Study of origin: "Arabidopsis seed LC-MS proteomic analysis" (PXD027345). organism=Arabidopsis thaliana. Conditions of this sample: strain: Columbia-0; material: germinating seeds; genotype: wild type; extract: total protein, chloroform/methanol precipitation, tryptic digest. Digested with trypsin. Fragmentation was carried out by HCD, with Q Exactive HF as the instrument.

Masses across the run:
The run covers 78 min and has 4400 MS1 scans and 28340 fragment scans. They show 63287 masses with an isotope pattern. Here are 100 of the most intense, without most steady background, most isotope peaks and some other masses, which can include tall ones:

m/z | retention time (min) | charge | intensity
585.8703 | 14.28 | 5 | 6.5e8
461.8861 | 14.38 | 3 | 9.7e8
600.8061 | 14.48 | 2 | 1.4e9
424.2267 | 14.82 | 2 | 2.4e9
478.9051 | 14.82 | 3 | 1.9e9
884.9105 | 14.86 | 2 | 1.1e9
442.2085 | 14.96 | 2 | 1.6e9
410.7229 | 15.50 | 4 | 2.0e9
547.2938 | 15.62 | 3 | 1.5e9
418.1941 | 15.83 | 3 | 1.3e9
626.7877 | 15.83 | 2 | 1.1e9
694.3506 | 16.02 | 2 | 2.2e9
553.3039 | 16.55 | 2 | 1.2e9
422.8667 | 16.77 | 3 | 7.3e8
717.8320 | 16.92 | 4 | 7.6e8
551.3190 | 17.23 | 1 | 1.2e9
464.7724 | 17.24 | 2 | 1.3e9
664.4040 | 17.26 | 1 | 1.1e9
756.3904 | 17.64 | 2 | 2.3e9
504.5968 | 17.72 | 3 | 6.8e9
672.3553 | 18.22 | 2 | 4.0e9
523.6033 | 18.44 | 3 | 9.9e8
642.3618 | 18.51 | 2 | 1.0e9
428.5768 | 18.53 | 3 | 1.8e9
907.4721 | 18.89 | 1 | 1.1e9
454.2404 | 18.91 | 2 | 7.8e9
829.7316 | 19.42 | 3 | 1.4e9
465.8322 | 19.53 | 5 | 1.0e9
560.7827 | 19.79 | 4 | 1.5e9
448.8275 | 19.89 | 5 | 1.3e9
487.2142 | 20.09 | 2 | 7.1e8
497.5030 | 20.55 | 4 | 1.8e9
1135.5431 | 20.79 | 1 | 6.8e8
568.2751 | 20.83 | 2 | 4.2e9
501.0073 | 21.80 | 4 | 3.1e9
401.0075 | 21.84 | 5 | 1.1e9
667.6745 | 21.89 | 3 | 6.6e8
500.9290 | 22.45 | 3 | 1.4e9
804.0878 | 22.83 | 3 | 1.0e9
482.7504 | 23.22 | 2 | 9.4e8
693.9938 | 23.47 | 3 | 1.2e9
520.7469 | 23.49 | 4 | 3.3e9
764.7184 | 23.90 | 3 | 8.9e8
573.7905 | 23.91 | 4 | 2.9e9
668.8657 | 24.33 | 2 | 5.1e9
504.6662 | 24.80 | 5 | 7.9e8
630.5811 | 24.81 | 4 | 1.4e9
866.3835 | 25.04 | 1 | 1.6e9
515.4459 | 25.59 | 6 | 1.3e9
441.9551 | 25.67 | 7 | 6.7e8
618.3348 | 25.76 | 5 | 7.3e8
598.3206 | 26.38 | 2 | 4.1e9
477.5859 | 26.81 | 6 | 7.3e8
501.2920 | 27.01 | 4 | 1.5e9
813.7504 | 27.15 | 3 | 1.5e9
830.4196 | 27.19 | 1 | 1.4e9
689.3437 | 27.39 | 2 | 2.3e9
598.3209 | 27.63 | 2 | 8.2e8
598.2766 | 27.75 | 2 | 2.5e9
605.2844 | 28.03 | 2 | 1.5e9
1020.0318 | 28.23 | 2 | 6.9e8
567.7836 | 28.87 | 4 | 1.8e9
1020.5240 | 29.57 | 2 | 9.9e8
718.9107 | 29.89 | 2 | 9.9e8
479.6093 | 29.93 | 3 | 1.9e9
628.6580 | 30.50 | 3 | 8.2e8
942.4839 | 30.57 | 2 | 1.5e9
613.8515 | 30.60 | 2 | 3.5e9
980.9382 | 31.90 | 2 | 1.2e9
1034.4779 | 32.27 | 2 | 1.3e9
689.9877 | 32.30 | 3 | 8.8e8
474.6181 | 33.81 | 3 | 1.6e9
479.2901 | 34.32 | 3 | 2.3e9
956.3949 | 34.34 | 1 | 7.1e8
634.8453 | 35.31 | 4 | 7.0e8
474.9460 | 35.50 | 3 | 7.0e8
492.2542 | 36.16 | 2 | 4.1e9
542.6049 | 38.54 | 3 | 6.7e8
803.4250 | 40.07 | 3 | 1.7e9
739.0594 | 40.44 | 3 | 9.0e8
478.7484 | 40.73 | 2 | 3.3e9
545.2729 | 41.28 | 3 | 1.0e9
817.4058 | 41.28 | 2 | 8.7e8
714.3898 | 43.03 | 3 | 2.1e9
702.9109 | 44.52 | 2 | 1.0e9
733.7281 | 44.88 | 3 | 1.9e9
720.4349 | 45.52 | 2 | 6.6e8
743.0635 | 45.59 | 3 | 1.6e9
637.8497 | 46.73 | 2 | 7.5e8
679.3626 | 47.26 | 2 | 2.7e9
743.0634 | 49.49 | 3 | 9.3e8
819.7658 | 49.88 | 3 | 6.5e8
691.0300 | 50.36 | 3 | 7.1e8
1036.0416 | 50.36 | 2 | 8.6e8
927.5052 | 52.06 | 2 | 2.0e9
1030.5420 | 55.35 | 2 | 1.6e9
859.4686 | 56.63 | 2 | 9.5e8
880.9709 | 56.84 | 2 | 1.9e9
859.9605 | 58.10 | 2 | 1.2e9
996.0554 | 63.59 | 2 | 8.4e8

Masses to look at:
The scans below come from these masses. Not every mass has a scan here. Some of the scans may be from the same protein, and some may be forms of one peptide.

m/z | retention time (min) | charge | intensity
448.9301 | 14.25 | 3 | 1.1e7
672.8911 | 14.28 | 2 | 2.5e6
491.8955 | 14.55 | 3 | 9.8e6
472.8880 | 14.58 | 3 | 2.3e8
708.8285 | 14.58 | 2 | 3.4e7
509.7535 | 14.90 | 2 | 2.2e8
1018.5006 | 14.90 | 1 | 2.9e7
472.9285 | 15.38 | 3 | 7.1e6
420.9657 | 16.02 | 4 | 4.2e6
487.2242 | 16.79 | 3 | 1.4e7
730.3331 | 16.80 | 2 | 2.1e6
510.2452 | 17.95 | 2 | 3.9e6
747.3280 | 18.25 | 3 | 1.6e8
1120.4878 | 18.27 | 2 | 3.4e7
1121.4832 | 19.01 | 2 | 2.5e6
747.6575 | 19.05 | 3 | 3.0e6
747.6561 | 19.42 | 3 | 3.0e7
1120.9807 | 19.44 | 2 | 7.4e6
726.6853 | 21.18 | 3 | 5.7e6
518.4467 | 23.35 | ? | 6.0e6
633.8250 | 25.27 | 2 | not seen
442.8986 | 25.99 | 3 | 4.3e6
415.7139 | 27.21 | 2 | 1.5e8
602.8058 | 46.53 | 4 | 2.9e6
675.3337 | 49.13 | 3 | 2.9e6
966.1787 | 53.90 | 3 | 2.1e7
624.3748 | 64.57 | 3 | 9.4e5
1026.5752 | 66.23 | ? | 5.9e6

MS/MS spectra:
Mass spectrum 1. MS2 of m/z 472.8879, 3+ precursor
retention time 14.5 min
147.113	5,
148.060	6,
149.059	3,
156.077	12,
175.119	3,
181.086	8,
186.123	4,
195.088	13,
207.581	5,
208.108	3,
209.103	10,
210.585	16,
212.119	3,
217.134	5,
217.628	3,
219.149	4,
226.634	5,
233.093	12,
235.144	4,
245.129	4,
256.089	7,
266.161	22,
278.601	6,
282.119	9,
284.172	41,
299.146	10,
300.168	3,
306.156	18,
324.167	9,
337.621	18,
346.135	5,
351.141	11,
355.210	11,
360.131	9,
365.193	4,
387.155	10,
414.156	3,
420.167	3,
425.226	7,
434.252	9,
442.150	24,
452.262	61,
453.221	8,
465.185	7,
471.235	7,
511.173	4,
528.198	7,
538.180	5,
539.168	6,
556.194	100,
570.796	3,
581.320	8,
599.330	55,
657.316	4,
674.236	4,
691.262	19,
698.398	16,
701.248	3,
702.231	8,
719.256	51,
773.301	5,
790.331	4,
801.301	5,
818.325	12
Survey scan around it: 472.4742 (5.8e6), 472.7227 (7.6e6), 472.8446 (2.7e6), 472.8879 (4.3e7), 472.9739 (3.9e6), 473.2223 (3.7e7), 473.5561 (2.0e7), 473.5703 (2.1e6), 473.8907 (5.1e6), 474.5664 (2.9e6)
Fragment matches: 147.11 = y1, 195.09 = b2, 209.10 = internal AH, 217.13 = internal FP-CO, 226.63 = y4++, 245.13 = internal FP, 266.16 = y2-H2O, 278.60 = b5++, 282.12 = b3, 284.17 = y2, 300.17 = y5++, 306.16 = internal PAH, 355.21 = y3, 360.13 = b6++, 414.16 = a4, 434.25 = y4-H2O, 442.15 = b4, 452.26 = y4, 453.22 = internal FPAH, 528.20 = a5, 538.18 = b5-H2O, 539.17 = b5-NH3, 556.19 = b5, 599.33 = y5, 691.26 = a6, 698.40 = y6, 701.25 = b6-H2O, 702.23 = b6-NH3, 719.26 = b6, 790.33 = a7, 801.30 = b7-NH3, 818.33 = b7
First choice: HGSC[Carbamidomethyl]NYVFPAHK (high)

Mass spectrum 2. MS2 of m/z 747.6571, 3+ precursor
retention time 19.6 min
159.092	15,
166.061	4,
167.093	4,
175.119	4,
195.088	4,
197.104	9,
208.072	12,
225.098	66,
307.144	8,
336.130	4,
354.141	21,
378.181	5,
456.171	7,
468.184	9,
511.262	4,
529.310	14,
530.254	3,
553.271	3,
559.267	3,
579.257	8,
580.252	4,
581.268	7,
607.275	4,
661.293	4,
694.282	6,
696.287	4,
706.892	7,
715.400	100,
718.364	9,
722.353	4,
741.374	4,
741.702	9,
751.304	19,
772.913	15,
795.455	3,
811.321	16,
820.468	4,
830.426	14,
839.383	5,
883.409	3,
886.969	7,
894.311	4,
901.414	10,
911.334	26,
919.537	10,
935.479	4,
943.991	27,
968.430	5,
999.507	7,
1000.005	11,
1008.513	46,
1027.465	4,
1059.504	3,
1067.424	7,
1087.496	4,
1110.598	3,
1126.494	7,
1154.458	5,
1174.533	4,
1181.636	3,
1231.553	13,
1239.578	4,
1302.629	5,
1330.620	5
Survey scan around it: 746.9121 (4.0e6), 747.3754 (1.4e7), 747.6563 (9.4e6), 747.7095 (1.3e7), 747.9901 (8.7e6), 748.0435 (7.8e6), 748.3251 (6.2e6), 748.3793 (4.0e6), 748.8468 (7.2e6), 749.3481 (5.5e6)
Fragment matches: 159.09 = Imm-W, 307.14 = y2, 378.18 = y3, 456.17 = y8++, 559.27 = b4, 579.26 = y5, 607.28 = b11-H2O++, 694.28 = y6, 751.30 = y7, 883.41 = b8-H2O, 894.31 = y8-NH3, 901.41 = b8, 911.33 = y8, 1059.50 = a9, 1067.42 = y10, 1087.50 = b9, 1154.46 = y11, 1174.53 = b10, 1231.55 = b11, 1302.63 = a12, 1330.62 = b12
First choice: LC[Carbamidomethyl]ERPSGTWSGVC[Carbamidomethyl]GN[Deamidated]SNAC[Carbamidomethyl]K (fairly high)

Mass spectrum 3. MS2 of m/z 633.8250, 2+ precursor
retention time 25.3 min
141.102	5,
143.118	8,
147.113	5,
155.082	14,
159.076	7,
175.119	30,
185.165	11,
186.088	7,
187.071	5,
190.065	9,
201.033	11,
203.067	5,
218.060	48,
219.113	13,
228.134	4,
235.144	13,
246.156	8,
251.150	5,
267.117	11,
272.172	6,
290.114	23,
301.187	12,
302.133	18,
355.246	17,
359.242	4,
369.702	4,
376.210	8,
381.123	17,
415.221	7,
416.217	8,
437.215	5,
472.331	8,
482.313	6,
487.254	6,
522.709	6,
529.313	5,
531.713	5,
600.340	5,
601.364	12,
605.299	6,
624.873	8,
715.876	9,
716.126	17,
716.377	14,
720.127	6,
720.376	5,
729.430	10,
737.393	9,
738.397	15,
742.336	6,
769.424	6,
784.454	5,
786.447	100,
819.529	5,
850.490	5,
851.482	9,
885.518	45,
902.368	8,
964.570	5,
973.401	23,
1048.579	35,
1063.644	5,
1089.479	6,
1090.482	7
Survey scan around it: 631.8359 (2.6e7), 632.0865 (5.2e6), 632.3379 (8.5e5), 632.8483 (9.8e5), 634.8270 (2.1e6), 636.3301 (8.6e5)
Fragment matches: 175.12 = y1, 186.09 = internal GQ, 190.07 = a2, 218.06 = b2, 246.16 = y2, 301.19 = y5++, 359.24 = y3, 381.12 = b3, 601.36 = y5, 729.43 = y6, 769.42 = y7-NH3, 786.45 = y7, 885.52 = y8, 1048.58 = y9
First choice: GC[Carbamidomethyl]YVGQELIAR at M+1 (high)

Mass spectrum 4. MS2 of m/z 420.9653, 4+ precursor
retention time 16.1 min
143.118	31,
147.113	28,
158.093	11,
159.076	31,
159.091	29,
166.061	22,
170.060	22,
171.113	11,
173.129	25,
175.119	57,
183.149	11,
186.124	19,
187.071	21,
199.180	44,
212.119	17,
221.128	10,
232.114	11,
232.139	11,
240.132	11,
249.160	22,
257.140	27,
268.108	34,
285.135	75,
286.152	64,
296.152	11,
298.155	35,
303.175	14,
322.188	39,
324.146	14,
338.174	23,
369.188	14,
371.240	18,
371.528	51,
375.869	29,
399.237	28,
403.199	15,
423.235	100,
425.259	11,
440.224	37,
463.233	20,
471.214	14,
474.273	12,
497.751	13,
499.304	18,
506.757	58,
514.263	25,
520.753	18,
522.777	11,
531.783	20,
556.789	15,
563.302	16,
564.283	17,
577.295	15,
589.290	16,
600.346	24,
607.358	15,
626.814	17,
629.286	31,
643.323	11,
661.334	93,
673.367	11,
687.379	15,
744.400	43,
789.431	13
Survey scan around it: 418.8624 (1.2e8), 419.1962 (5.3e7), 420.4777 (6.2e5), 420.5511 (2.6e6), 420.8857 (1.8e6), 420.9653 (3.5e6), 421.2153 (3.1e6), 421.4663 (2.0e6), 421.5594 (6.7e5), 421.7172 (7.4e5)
Fragment matches: no ion series assigned
First choice: no reliable match
Some peaks fit a peptide that may have been co-isolated: FHWKPTC[Carbamidomethyl]GVK (3+), giving 147.11 = y1, 285.14 = b2, 463.23 = y4, 471.21 = b3, 564.28 = y5, 661.33 = y6, 789.43 = y7

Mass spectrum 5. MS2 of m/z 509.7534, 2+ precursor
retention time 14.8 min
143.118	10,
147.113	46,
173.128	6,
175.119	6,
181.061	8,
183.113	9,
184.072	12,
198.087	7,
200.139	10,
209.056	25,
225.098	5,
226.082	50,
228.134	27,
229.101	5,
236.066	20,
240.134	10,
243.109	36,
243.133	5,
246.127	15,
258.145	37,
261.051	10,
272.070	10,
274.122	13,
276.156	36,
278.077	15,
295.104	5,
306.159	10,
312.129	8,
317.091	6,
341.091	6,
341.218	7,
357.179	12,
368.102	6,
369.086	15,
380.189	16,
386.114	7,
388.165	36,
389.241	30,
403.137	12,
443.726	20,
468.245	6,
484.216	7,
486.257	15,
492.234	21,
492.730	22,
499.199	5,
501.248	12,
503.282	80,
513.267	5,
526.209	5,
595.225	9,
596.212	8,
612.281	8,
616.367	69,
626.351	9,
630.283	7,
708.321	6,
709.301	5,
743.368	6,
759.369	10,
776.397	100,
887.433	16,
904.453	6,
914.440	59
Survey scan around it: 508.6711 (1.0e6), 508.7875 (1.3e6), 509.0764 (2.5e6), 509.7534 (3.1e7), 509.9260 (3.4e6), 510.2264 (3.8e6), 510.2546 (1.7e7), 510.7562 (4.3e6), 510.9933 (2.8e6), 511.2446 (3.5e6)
Fragment matches: 147.11 = y1, 200.14 = internal IN-CO, 225.10 = b2-H2O, 226.08 = b2-NH3, 228.13 = internal IN, 243.11 = b2, 243.13 = internal LE, 246.13 = internal C[Carbamidomethyl]I-CO, 258.15 = y2-H2O, 274.12 = internal C[Carbamidomethyl]I, 276.16 = y2, 341.22 = internal INL, 357.18 = internal NLE, 380.19 = y6-NH3++, 386.11 = b3-NH3, 388.17 = internal C[Carbamidomethyl]IN, 389.24 = y3, 403.14 = b3, 443.73 = y7-H2O++, 486.26 = y4-NH3, 499.20 = b4-NH3, 501.25 = internal C[Carbamidomethyl]INL, 503.28 = y4, 616.37 = y5, 759.37 = y6-NH3, 776.40 = y6, 887.43 = y7-NH3, 904.45 = y7
First choice: NQC[Carbamidomethyl]INLEK (high)

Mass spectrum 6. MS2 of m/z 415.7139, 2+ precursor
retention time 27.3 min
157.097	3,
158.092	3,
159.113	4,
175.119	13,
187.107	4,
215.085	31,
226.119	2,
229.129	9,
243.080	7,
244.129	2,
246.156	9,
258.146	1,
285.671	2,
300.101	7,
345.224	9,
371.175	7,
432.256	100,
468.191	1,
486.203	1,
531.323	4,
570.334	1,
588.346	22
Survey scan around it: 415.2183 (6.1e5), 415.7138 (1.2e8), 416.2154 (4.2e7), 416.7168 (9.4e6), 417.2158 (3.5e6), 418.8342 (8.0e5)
Fragment matches: no ion series assigned
First choice: unassigned

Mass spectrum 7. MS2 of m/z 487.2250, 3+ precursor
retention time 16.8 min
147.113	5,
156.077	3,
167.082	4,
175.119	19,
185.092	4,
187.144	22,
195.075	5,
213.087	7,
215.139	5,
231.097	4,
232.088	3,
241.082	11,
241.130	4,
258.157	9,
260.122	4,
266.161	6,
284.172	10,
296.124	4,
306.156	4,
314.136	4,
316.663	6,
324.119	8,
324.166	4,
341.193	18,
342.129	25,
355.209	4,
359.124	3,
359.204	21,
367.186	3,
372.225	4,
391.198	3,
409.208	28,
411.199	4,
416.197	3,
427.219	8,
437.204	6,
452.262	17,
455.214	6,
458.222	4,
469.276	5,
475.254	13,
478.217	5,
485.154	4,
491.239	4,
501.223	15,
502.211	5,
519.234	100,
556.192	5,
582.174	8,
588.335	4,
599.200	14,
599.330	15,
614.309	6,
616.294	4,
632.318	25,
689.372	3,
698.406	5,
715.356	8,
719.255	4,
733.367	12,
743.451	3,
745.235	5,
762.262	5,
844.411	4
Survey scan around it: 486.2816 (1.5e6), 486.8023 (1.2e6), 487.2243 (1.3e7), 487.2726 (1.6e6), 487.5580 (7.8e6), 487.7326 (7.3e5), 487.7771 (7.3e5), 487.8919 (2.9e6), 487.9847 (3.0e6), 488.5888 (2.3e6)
Against scan 1, this peptide measures about 43.01 Da heavier. The peaks in common include scan 1's y1, y2, y3, y4, y5 and y6. Moved by the same mass: that scan's b4 to 485.15, b5 to 599.20, b6 to 762.26.
Fragment matches: 147.11 = y1, 266.16 = y2-H2O, 284.17 = y2, 341.19 = y6-NH3++, 355.21 = y3, 452.26 = y4, 485.15 = b4, 582.17 = b5-NH3, 599.20 = b5, 599.33 = y5, 698.41 = y6, 745.24 = b6-NH3, 762.26 = b6
First choice: [Carbamyl]-HGSC[Carbamidomethyl]NYVFPAHK (fairly high)

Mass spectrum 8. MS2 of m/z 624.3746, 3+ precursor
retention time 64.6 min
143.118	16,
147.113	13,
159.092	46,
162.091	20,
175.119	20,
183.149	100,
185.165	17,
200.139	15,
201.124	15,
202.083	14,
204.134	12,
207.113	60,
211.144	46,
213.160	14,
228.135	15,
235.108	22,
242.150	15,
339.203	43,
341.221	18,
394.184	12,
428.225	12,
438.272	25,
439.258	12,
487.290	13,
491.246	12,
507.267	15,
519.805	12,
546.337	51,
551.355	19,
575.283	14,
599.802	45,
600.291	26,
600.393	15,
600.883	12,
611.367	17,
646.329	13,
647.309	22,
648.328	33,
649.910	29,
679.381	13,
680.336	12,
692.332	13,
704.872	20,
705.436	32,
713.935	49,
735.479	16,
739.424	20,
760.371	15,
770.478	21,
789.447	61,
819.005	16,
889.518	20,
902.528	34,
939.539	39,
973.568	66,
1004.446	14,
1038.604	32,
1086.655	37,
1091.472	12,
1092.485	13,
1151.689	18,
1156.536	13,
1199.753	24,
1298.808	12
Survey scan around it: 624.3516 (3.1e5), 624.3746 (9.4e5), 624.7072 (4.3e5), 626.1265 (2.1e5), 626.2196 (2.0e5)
Fragment matches: 147.11 = y1, 204.13 = y2, 207.11 = a2, 235.11 = b2, 242.15 = internal ALG, 339.20 = internal PIQ, 341.22 = internal IQV, 438.27 = internal PIQV, 487.29 = y10++, 491.25 = y5, 546.34 = y16+++, 551.36 = internal PIQVL, 649.91 = y13++, 713.94 = y14++, 770.48 = y15++, 789.45 = y8, 819.01 = y16++, 902.53 = y9, 973.57 = y10, 1086.66 = y11, 1298.81 = y13
First choice: FSPIQVLIALGLKDATGK (high)

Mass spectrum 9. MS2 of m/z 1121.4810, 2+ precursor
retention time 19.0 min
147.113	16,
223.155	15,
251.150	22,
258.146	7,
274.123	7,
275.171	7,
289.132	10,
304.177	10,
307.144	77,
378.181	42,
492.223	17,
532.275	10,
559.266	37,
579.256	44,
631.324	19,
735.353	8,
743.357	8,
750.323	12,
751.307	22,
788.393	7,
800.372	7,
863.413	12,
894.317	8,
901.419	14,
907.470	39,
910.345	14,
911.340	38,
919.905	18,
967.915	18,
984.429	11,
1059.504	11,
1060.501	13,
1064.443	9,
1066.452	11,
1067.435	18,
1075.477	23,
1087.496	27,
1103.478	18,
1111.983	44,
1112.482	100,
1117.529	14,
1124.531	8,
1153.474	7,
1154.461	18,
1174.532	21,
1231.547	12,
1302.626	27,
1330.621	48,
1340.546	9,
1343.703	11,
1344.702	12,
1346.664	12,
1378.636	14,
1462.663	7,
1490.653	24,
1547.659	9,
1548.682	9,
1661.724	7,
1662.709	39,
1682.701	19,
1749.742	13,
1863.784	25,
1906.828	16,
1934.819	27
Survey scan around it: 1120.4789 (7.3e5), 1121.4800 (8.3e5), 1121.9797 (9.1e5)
Fragment matches: 147.11 = y1, 274.12 = b2, 289.13 = y2-H2O, 307.14 = y2, 378.18 = y3, 492.22 = y4, 559.27 = b4, 579.26 = y5, 743.36 = b6, 751.31 = y7, 800.37 = b7, 894.32 = y8-NH3, 901.42 = b8, 911.34 = y8, 919.91 = y17++, 967.92 = b18++, 984.43 = y18++, 1059.50 = a9, 1060.50 = a9 isotope, 1064.44 = y19++, 1067.44 = y10, 1087.50 = b9, 1111.98 = precursor-H2O++, 1112.48 = precursor-NH3++, 1154.46 = y11, 1174.53 = b10, 1231.55 = b11, 1302.63 = a12, 1330.62 = b12, 1340.55 = y12, 1462.66 = a13, 1490.65 = b13, 1547.66 = b14, 1662.71 = b15, 1682.70 = y16, 1749.74 = b16, 1863.78 = b17, 1906.83 = a18, 1934.82 = b18
First choice: LC[Carbamidomethyl]ERPSGTWSGVC[Carbamidomethyl]GN[Deamidated]SNAC[Carbamidomethyl]K at M+1 (fairly high)

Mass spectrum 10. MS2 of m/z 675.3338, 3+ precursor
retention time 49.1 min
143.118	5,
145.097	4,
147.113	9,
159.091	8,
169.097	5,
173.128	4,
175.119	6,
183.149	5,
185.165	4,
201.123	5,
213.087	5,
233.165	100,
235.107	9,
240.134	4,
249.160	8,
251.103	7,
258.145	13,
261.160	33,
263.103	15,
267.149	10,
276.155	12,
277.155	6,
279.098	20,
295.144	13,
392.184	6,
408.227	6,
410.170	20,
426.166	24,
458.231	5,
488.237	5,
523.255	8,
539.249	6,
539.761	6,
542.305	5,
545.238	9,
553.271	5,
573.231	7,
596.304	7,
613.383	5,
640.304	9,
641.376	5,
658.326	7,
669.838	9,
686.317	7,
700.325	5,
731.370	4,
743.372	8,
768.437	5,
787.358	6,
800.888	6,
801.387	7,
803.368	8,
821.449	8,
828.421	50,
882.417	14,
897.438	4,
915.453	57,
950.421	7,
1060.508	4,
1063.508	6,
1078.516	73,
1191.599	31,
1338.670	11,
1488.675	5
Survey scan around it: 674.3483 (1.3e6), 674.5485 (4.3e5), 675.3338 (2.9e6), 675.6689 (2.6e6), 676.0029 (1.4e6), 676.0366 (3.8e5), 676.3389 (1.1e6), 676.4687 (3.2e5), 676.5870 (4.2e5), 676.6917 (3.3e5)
Fragment matches: 147.11 = y1, 213.09 = internal PD, 233.17 = a2, 235.11 = internal DF-CO, 249.16 = internal LY-CO, 251.10 = internal YS, 258.15 = y2-H2O, 261.16 = b2, 263.10 = internal DF, 267.15 = internal FF-CO, 276.16 = y2, 277.16 = internal LY, 279.10 = internal YD, 295.14 = internal FF, 392.18 = internal LYD, 408.23 = internal FFL, 410.17 = internal DFF, 426.17 = internal YDF, 458.23 = y8++, 488.24 = y4, 523.26 = internal DFFL, 539.25 = b4, 539.76 = y9++, 553.27 = internal PSRPD, 573.23 = internal YDFF, 596.30 = y10++, 658.33 = a5, 669.84 = y11++, 686.32 = b5, 731.37 = y6, 743.37 = y12++, 800.89 = y13++, 801.39 = y13++ isotope, 828.42 = y7, 882.42 = y14++, 897.44 = y8-H2O, 915.45 = y8, 1060.51 = y9-H2O, 1078.52 = y9, 1191.60 = y10, 1338.67 = y11
First choice: FLYDFFLYSPSRPDEK (high)

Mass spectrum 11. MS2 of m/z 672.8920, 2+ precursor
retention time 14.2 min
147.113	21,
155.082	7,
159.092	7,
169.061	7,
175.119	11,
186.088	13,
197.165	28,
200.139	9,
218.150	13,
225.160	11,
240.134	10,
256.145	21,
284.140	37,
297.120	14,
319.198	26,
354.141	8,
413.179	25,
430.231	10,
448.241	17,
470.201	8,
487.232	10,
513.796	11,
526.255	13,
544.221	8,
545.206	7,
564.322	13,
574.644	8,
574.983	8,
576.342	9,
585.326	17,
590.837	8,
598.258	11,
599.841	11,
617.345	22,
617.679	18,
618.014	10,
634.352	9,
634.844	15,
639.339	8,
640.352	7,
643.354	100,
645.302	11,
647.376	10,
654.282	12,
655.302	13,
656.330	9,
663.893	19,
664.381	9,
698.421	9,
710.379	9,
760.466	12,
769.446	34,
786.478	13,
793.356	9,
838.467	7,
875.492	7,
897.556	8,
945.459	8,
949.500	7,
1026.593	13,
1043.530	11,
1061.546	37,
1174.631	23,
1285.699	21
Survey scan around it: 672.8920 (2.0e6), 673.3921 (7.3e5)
Fragment matches: 147.11 = y1, 240.13 = b2-H2O, 319.20 = y3, 430.23 = y4-H2O, 448.24 = y4, 513.80 = b9++, 576.34 = y5, 590.84 = b11-H2O++, 599.84 = b11++, 663.89 = precursor-H2O++, 664.38 = precursor-NH3++, 769.45 = b7, 875.49 = y8, 897.56 = b8, 1026.59 = b9
First choice: KEIVEIGKEATK (medium); alternatively KEIVEIGKETAK (very low)

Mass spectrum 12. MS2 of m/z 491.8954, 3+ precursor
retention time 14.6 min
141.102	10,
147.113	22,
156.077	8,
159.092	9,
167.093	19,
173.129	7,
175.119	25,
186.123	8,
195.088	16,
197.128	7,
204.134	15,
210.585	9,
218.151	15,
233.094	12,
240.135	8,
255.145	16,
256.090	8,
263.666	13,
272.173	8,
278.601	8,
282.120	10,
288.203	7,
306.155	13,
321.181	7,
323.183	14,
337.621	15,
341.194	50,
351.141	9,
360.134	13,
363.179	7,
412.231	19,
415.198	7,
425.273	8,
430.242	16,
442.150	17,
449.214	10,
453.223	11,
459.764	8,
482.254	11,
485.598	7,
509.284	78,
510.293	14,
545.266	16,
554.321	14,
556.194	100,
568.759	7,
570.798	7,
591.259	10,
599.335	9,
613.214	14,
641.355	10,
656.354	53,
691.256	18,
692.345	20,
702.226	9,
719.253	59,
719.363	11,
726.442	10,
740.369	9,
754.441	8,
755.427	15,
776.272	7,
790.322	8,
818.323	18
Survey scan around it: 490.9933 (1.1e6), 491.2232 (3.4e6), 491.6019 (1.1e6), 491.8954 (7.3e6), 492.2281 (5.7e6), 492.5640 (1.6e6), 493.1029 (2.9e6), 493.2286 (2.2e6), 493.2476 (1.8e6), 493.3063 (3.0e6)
Against scan 1, the neutral mass is about 57.02 Da heavier. Recurring here: scan 1's b3, b4, b5, b5++, b6, b6++, b7 and y1. Moved by the same mass, divided by the ion's charge: scan 1's y2 to 341.19, y3 to 412.23, y4 to 509.28, y4++ to 255.15, y5 to 656.35.
Fragment matches: 147.11 = y1, 167.09 = a2, 195.09 = b2, 255.15 = y4++, 278.60 = b5++, 282.12 = b3, 323.18 = y2-H2O, 341.19 = y2, 360.13 = b6++, 363.18 = internal PAH[Carbamidomethyl], 412.23 = y3, 442.15 = b4, 509.28 = y4, 556.19 = b5, 656.35 = y5, 702.23 = b6-NH3, 719.25 = b6, 755.43 = y6, 818.32 = b7
First choice: HGSC[Carbamidomethyl]NYVFPAH[Carbamidomethyl]K (low); alternatively HGSC[Carbamidomethyl]NYVFPAHK[Carbamidomethyl] (very low)

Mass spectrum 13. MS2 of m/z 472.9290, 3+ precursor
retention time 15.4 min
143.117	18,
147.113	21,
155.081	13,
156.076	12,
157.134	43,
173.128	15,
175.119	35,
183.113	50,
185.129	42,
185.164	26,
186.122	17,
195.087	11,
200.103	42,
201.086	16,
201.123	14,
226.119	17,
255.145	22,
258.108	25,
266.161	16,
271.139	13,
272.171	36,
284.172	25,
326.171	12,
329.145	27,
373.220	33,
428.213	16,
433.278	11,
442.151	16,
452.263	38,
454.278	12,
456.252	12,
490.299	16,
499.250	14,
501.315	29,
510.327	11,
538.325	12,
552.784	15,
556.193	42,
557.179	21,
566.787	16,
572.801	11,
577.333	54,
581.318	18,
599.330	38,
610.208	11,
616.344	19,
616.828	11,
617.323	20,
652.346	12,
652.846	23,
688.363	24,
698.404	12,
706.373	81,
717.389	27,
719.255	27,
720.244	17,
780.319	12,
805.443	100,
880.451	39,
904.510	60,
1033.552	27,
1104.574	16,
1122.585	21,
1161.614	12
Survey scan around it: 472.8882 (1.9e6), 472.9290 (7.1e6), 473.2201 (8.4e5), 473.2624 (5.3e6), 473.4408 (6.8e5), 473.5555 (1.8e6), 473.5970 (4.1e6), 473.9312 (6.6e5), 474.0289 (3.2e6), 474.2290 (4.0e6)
Fragment matches: 147.11 = y1, 157.13 = a2, 185.13 = b2, 200.10 = internal AAG, 258.11 = internal GAE, 271.14 = internal AAGA, 329.15 = internal AGAE, 433.28 = y4, 490.30 = y5, 572.80 = y12-NH3++, 577.33 = y6, 616.83 = y13++, 652.35 = y14++, 688.36 = y7-H2O, 706.37 = y7, 805.44 = y8, 904.51 = y9, 1033.55 = y10, 1161.61 = y12
First choice: IAAGAEVVESGTGKK (high)
Another precursor seems to contribute: HGSC[Carbamidomethyl]NYVFPAHK (3+), giving 195.09 = b2, 284.17 = y2, 442.15 = b4, 452.26 = y4, 556.19 = b5, 599.33 = y5, 698.40 = y6, 719.26 = b6

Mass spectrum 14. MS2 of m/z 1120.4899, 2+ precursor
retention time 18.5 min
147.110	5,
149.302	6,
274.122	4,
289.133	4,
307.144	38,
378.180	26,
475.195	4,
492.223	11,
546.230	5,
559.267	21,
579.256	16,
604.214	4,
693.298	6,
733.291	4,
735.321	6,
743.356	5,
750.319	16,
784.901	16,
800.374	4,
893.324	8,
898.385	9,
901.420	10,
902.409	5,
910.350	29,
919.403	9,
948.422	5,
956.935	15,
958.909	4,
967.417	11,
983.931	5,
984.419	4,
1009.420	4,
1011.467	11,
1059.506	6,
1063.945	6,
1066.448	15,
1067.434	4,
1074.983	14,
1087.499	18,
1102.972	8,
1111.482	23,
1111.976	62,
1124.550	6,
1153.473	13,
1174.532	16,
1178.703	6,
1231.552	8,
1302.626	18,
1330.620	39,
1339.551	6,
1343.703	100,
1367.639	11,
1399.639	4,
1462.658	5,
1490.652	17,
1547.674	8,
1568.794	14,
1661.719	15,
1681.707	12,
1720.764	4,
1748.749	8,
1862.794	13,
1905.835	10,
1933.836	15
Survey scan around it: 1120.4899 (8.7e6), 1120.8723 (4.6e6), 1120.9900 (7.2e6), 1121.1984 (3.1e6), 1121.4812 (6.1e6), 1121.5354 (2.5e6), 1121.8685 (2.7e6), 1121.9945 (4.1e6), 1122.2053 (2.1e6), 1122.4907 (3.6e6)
Compared with scan 2, this peptide measures about 0.98 Da lighter. Recurring here: that scan's b8, b9, b10, b11, b12, y2, y3 and y5. Shifted by that mass: scan 2's y6 to 693.30, y7 to 750.32, y8 to 910.35, y10 to 1066.45, y11 to 1153.47.
Fragment matches: 274.12 = b2, 289.13 = y2-H2O, 307.14 = y2, 378.18 = y3, 475.20 = y4-NH3, 492.22 = y4, 559.27 = b4, 579.26 = y5, 693.30 = y6, 733.29 = y7-NH3, 743.36 = b6, 750.32 = y7, 800.37 = b7, 893.32 = y8-NH3, 901.42 = b8, 910.35 = y8, 919.40 = y17++, 958.91 = b18-NH3++, 967.42 = b18++, 983.93 = y18++, 1009.42 = y9, 1059.51 = a9, 1063.95 = y19++, 1066.45 = y10, 1087.50 = b9, 1111.48 = precursor-H2O++, 1111.98 = precursor-NH3++, 1153.47 = y11, 1174.53 = b10, 1231.55 = b11, 1302.63 = a12, 1330.62 = b12, 1339.55 = y12, 1462.66 = a13, 1490.65 = b13, 1547.67 = b14, 1661.72 = b15, 1681.71 = y16, 1720.76 = a16, 1748.75 = b16, 1862.79 = b17, 1905.84 = a18, 1933.84 = b18
First choice: LC[Carbamidomethyl]ERPSGTWSGVC[Carbamidomethyl]GNSNAC[Carbamidomethyl]K (high)

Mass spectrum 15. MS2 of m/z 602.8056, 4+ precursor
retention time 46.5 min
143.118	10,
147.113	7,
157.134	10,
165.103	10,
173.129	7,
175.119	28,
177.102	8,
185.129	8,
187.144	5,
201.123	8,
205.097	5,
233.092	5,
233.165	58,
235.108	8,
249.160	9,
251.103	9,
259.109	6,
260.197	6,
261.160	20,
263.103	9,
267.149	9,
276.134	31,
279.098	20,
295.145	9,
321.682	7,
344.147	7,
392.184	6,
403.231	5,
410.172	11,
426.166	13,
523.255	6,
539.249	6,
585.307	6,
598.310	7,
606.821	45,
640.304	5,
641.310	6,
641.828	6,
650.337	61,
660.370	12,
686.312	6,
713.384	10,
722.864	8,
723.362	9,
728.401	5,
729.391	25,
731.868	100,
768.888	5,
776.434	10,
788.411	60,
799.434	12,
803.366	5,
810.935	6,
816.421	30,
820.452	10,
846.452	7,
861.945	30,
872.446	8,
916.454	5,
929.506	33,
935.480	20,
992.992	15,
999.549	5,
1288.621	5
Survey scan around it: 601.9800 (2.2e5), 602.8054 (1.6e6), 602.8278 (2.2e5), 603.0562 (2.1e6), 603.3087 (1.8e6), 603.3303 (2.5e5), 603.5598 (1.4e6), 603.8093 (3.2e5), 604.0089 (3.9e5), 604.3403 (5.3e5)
Compared with scan 10, the neutral mass is about 384.21 Da heavier. Shared peaks include that scan's b2 and b4. Shifted by that mass, divided by the ion's charge: that scan's y2 to 660.37 (y5 here), y4 to 872.45 (y7 here), y8++ to 650.34 (y11++ here), y9++ to 731.87 (y12++ here), y10++ to 788.41 (y13++ here).
Fragment matches: 175.12 = y1, 233.09 = internal YS-H2O, 233.17 = a2, 235.11 = internal DF-CO, 251.10 = internal YS, 261.16 = b2, 263.10 = internal DF, 267.15 = internal FF-CO, 279.10 = internal YD, 295.15 = internal FF, 321.68 = y5-H2O++, 392.18 = internal LYD, 403.23 = y3, 410.17 = internal DFF, 426.17 = internal YDF, 523.26 = internal DFFL, 539.25 = b4, 606.82 = y10++, 641.83 = y11-NH3++, 650.34 = y11++, 660.37 = y5, 722.86 = y12-H2O++, 723.36 = y12-NH3++, 731.87 = y12++, 788.41 = y13++, 861.95 = y14++, 872.45 = y7, 935.48 = y15++, 992.99 = y16++
First choice: FLYDFFLYSPSRPDEKLDR (high)

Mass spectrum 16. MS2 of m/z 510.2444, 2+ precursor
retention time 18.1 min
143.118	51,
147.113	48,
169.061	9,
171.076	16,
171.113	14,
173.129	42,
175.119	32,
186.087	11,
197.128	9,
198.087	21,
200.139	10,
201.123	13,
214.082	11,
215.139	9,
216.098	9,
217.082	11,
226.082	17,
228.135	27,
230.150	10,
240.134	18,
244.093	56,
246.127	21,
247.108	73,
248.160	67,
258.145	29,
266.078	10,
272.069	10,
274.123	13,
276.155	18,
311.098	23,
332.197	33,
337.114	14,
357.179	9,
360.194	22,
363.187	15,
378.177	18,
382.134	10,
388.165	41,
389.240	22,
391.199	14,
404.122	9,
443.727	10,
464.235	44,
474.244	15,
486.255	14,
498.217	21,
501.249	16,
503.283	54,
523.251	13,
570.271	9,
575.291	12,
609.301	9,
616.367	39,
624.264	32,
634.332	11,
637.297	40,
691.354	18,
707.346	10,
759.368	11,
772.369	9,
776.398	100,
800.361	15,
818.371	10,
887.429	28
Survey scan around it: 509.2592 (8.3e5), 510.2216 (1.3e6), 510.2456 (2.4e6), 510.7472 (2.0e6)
Against scan 5, this peptide measures about 0.98 Da heavier. The peaks in common include scan 5's y1, y2, y3, y4, y5 and y6. Moved by the same mass: scan 5's b2 to 244.09, b3 to 404.12.
Fragment matches: 147.11 = y1, 216.10 = a2, 226.08 = b2-H2O, 244.09 = b2, 258.15 = y2-H2O, 276.16 = y2, 357.18 = internal NLE, 388.17 = internal C[Carbamidomethyl]IN, 389.24 = y3, 404.12 = b3, 443.73 = y7-H2O++, 486.26 = y4-NH3, 501.25 = internal C[Carbamidomethyl]INL, 503.28 = y4, 616.37 = y5, 759.37 = y6-NH3, 776.40 = y6, 887.43 = y7-NH3
First choice: N[Deamidated]QC[Carbamidomethyl]INLEK (fairly high); alternatively NQ[Deamidated]C[Carbamidomethyl]INLEK (very low)

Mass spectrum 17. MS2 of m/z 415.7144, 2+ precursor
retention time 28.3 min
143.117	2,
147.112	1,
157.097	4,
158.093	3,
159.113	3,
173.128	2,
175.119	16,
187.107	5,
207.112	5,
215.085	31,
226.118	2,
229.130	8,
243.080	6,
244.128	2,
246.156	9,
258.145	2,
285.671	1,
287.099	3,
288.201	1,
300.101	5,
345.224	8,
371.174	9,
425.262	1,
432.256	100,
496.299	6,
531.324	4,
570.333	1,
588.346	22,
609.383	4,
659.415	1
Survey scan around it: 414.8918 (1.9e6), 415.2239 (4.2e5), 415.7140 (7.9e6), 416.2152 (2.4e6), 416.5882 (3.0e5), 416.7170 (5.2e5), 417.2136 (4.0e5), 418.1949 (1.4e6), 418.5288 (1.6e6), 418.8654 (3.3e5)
Fragment matches: no ion series assigned
First choice: no confident match

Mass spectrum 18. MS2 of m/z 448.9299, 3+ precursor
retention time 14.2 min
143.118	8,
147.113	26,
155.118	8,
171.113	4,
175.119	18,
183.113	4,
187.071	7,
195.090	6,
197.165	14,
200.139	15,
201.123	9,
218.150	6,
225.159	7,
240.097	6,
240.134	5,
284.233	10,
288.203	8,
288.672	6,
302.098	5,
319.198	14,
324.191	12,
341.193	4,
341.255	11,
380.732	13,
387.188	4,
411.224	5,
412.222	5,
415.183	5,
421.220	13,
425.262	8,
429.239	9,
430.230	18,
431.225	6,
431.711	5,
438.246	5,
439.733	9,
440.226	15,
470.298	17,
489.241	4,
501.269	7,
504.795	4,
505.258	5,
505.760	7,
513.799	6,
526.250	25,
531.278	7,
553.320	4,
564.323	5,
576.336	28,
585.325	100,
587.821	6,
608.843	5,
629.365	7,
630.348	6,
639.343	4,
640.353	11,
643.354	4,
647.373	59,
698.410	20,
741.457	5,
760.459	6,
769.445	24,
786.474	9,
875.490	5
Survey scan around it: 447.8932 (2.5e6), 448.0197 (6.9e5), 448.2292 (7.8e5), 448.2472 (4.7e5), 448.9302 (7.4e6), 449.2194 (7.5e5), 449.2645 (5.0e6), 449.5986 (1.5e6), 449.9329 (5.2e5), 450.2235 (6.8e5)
Fragment matches: 147.11 = y1, 240.13 = b2-H2O, 288.67 = y5++, 319.20 = y3, 429.24 = y8-H2O++, 430.23 = y4-H2O, 438.25 = y8++, 470.30 = b4, 504.80 = b9-H2O++, 513.80 = b9++, 576.34 = y5, 608.84 = y11++, 741.46 = a7, 769.45 = b7, 875.49 = y8
First choice: KEIVEIGKEATK (fairly high)

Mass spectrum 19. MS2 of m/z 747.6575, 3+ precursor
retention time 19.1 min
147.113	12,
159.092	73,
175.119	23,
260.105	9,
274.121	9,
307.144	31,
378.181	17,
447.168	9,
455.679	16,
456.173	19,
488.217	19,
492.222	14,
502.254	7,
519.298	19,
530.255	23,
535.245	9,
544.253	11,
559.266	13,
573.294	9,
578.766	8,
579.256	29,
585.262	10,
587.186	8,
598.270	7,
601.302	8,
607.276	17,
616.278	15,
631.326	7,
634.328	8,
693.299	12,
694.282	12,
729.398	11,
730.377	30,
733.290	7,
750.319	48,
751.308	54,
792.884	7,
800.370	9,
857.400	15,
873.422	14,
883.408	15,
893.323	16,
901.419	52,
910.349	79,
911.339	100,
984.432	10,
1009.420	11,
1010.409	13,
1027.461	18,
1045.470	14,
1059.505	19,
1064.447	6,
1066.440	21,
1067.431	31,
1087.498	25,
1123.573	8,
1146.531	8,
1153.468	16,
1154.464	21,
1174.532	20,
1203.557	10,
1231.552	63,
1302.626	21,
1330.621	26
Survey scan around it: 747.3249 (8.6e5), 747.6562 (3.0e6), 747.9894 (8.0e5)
Fragment matches: 147.11 = y1, 159.09 = Imm-W, 260.11 = internal VC[Carbamidomethyl], 274.12 = b2, 307.14 = y2, 378.18 = y3, 447.17 = y8-NH3++, 455.68 = y8++, 492.22 = y4, 535.25 = b9-H2O++, 544.25 = b9++, 559.27 = b4, 578.77 = b10-H2O++, 579.26 = y5, 607.28 = b11-H2O++, 616.28 = b11++, 693.30 = y6, 733.29 = y7-NH3, 750.32 = y7, 800.37 = b7, 873.42 = a8, 883.41 = b8-H2O, 893.32 = y8-NH3, 901.42 = b8, 910.35 = y8, 1009.42 = y9, 1059.51 = a9, 1066.44 = y10, 1087.50 = b9, 1146.53 = a10, 1153.47 = y11, 1154.46 = y11 isotope, 1174.53 = b10, 1203.56 = a11, 1231.55 = b11, 1302.63 = a12, 1330.62 = b12
First choice: LC[Carbamidomethyl]ERPSGTWSGVC[Carbamidomethyl]GNSNAC[Carbamidomethyl]K at M+1 (low); alternatively LC[Carbamidomethyl]ERPSGTWSGVC[Carbamidomethyl]GN[Deamidated]SNAC[Carbamidomethyl]K (very low)

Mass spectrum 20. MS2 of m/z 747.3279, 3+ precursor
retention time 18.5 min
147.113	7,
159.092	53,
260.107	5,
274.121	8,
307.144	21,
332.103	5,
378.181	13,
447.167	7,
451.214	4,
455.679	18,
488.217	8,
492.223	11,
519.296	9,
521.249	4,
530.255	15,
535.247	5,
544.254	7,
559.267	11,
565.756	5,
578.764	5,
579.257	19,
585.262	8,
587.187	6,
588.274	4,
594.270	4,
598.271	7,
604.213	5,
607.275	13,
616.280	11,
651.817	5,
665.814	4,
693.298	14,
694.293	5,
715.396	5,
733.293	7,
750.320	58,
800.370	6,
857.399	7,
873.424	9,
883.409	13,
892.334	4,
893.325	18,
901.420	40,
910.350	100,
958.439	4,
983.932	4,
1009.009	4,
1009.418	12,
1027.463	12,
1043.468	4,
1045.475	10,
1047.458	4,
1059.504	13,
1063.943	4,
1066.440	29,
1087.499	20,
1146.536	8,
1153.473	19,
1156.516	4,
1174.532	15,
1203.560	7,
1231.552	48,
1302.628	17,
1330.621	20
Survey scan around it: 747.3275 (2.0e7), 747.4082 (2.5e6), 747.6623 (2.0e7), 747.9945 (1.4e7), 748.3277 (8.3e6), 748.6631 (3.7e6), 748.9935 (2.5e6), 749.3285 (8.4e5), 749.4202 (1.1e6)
The same neutral mass as scan 14, at another charge and at about the same time. Recurring here: that scan's y6, y7, y8, y9, y10, y11, y18++ and y19++.
Fragment matches: 147.11 = y1, 159.09 = Imm-W, 260.11 = internal VC[Carbamidomethyl], 274.12 = b2, 307.14 = y2, 332.10 = internal C[Carbamidomethyl]GN, 378.18 = y3, 447.17 = y8-NH3++, 451.21 = b8++, 455.68 = y8++, 492.22 = y4, 535.25 = b9-H2O++, 544.25 = b9++, 559.27 = b4, 578.76 = b10-H2O++, 579.26 = y5, 607.28 = b11-H2O++, 616.28 = b11++, 665.81 = b12++, 693.30 = y6, 733.29 = y7-NH3, 750.32 = y7, 800.37 = b7, 873.42 = a8, 883.41 = b8-H2O, 892.33 = y8-H2O, 893.33 = y8-NH3, 901.42 = b8, 910.35 = y8, 983.93 = y18++, 1009.42 = y9, 1059.50 = a9, 1063.94 = y19++, 1066.44 = y10, 1087.50 = b9, 1146.54 = a10, 1153.47 = y11, 1156.52 = b10-H2O, 1174.53 = b10, 1203.56 = a11, 1231.55 = b11, 1302.63 = a12, 1330.62 = b12
First choice: LC[Carbamidomethyl]ERPSGTWSGVC[Carbamidomethyl]GNSNAC[Carbamidomethyl]K (high)

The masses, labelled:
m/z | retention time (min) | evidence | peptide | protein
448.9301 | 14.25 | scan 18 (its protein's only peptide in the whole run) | KEIVEIGKEATK | CYP705A21 (rests on one peptide)
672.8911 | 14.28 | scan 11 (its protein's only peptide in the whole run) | KEIVEIGKEATK (uncertain) | CYP705A21, if the peptide is right (rests on one peptide)
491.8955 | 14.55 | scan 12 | HGSC[Carbamidomethyl]NYVFPAH[Carbamidomethyl]K (uncertain) | PDF1.1 (or a close relative), if the peptide is right
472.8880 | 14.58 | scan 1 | HGSC[Carbamidomethyl]NYVFPAHK | PDF1.1 (or a close relative)
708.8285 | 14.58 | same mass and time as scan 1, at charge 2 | HGSC[Carbamidomethyl]NYVFPAHK | PDF1.1 (or a close relative)
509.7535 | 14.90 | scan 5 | NQC[Carbamidomethyl]INLEK | PDF1.1
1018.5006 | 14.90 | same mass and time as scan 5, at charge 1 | NQC[Carbamidomethyl]INLEK | PDF1.1
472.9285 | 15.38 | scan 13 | IAAGAEVVESGTGKK | At4g12130
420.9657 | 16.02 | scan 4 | unknown | -
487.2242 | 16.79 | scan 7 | [Carbamyl]-HGSC[Carbamidomethyl]NYVFPAHK | PDF1.1 (or a close relative)
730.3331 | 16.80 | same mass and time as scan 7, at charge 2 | [Carbamyl]-HGSC[Carbamidomethyl]NYVFPAHK | PDF1.1 (or a close relative)
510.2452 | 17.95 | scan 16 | N[Deamidated]QC[Carbamidomethyl]INLEK (site uncertain) | PDF1.1
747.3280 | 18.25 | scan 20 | LC[Carbamidomethyl]ERPSGTWSGVC[Carbamidomethyl]GNSNAC[Carbamidomethyl]K | PDF1.1
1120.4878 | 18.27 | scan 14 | LC[Carbamidomethyl]ERPSGTWSGVC[Carbamidomethyl]GNSNAC[Carbamidomethyl]K | PDF1.1
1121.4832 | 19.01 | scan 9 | LC[Carbamidomethyl]ERPSGTWSGVC[Carbamidomethyl]GN[Deamidated]SNAC[Carbamidomethyl]K at M+1 | PDF1.1
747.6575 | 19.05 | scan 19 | LC[Carbamidomethyl]ERPSGTWSGVC[Carbamidomethyl]GNSNAC[Carbamidomethyl]K at M+1 (uncertain) | PDF1.1
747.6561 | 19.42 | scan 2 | LC[Carbamidomethyl]ERPSGTWSGVC[Carbamidomethyl]GN[Deamidated]SNAC[Carbamidomethyl]K | PDF1.1
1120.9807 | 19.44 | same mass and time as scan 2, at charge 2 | LC[Carbamidomethyl]ERPSGTWSGVC[Carbamidomethyl]GN[Deamidated]SNAC[Carbamidomethyl]K | PDF1.1
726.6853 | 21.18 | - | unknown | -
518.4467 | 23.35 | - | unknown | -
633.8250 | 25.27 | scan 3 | GC[Carbamidomethyl]YVGQELIAR at M+1 | At4g12130
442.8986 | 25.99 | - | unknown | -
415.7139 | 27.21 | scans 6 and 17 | unknown | -
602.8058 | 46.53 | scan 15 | FLYDFFLYSPSRPDEKLDR | At4g12130
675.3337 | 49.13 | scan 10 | FLYDFFLYSPSRPDEK | At4g12130
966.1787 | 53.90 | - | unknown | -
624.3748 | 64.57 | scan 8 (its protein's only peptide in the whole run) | FSPIQVLIALGLKDATGK | SSL12 (rests on one peptide)
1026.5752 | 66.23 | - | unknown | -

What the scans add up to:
- Scans 1, 2, 5, 7, 9, 14, 16, 19 and 20: 3 peptides of Defensin-like protein 13 (PDF1.1, P30224). These scans cover residues 32-59 and 62-73 of its 80 residues. 1 of the peptides could also come from a close relative. Scan 12 may belong here too.
- Scans 3, 10, 13 and 15: 4 peptides of Putative transferase At4g12130, mitochondrial (At4g12130, Q8L733). These scans cover residues 98-116, 280-290 and 318-332 of its 393 residues.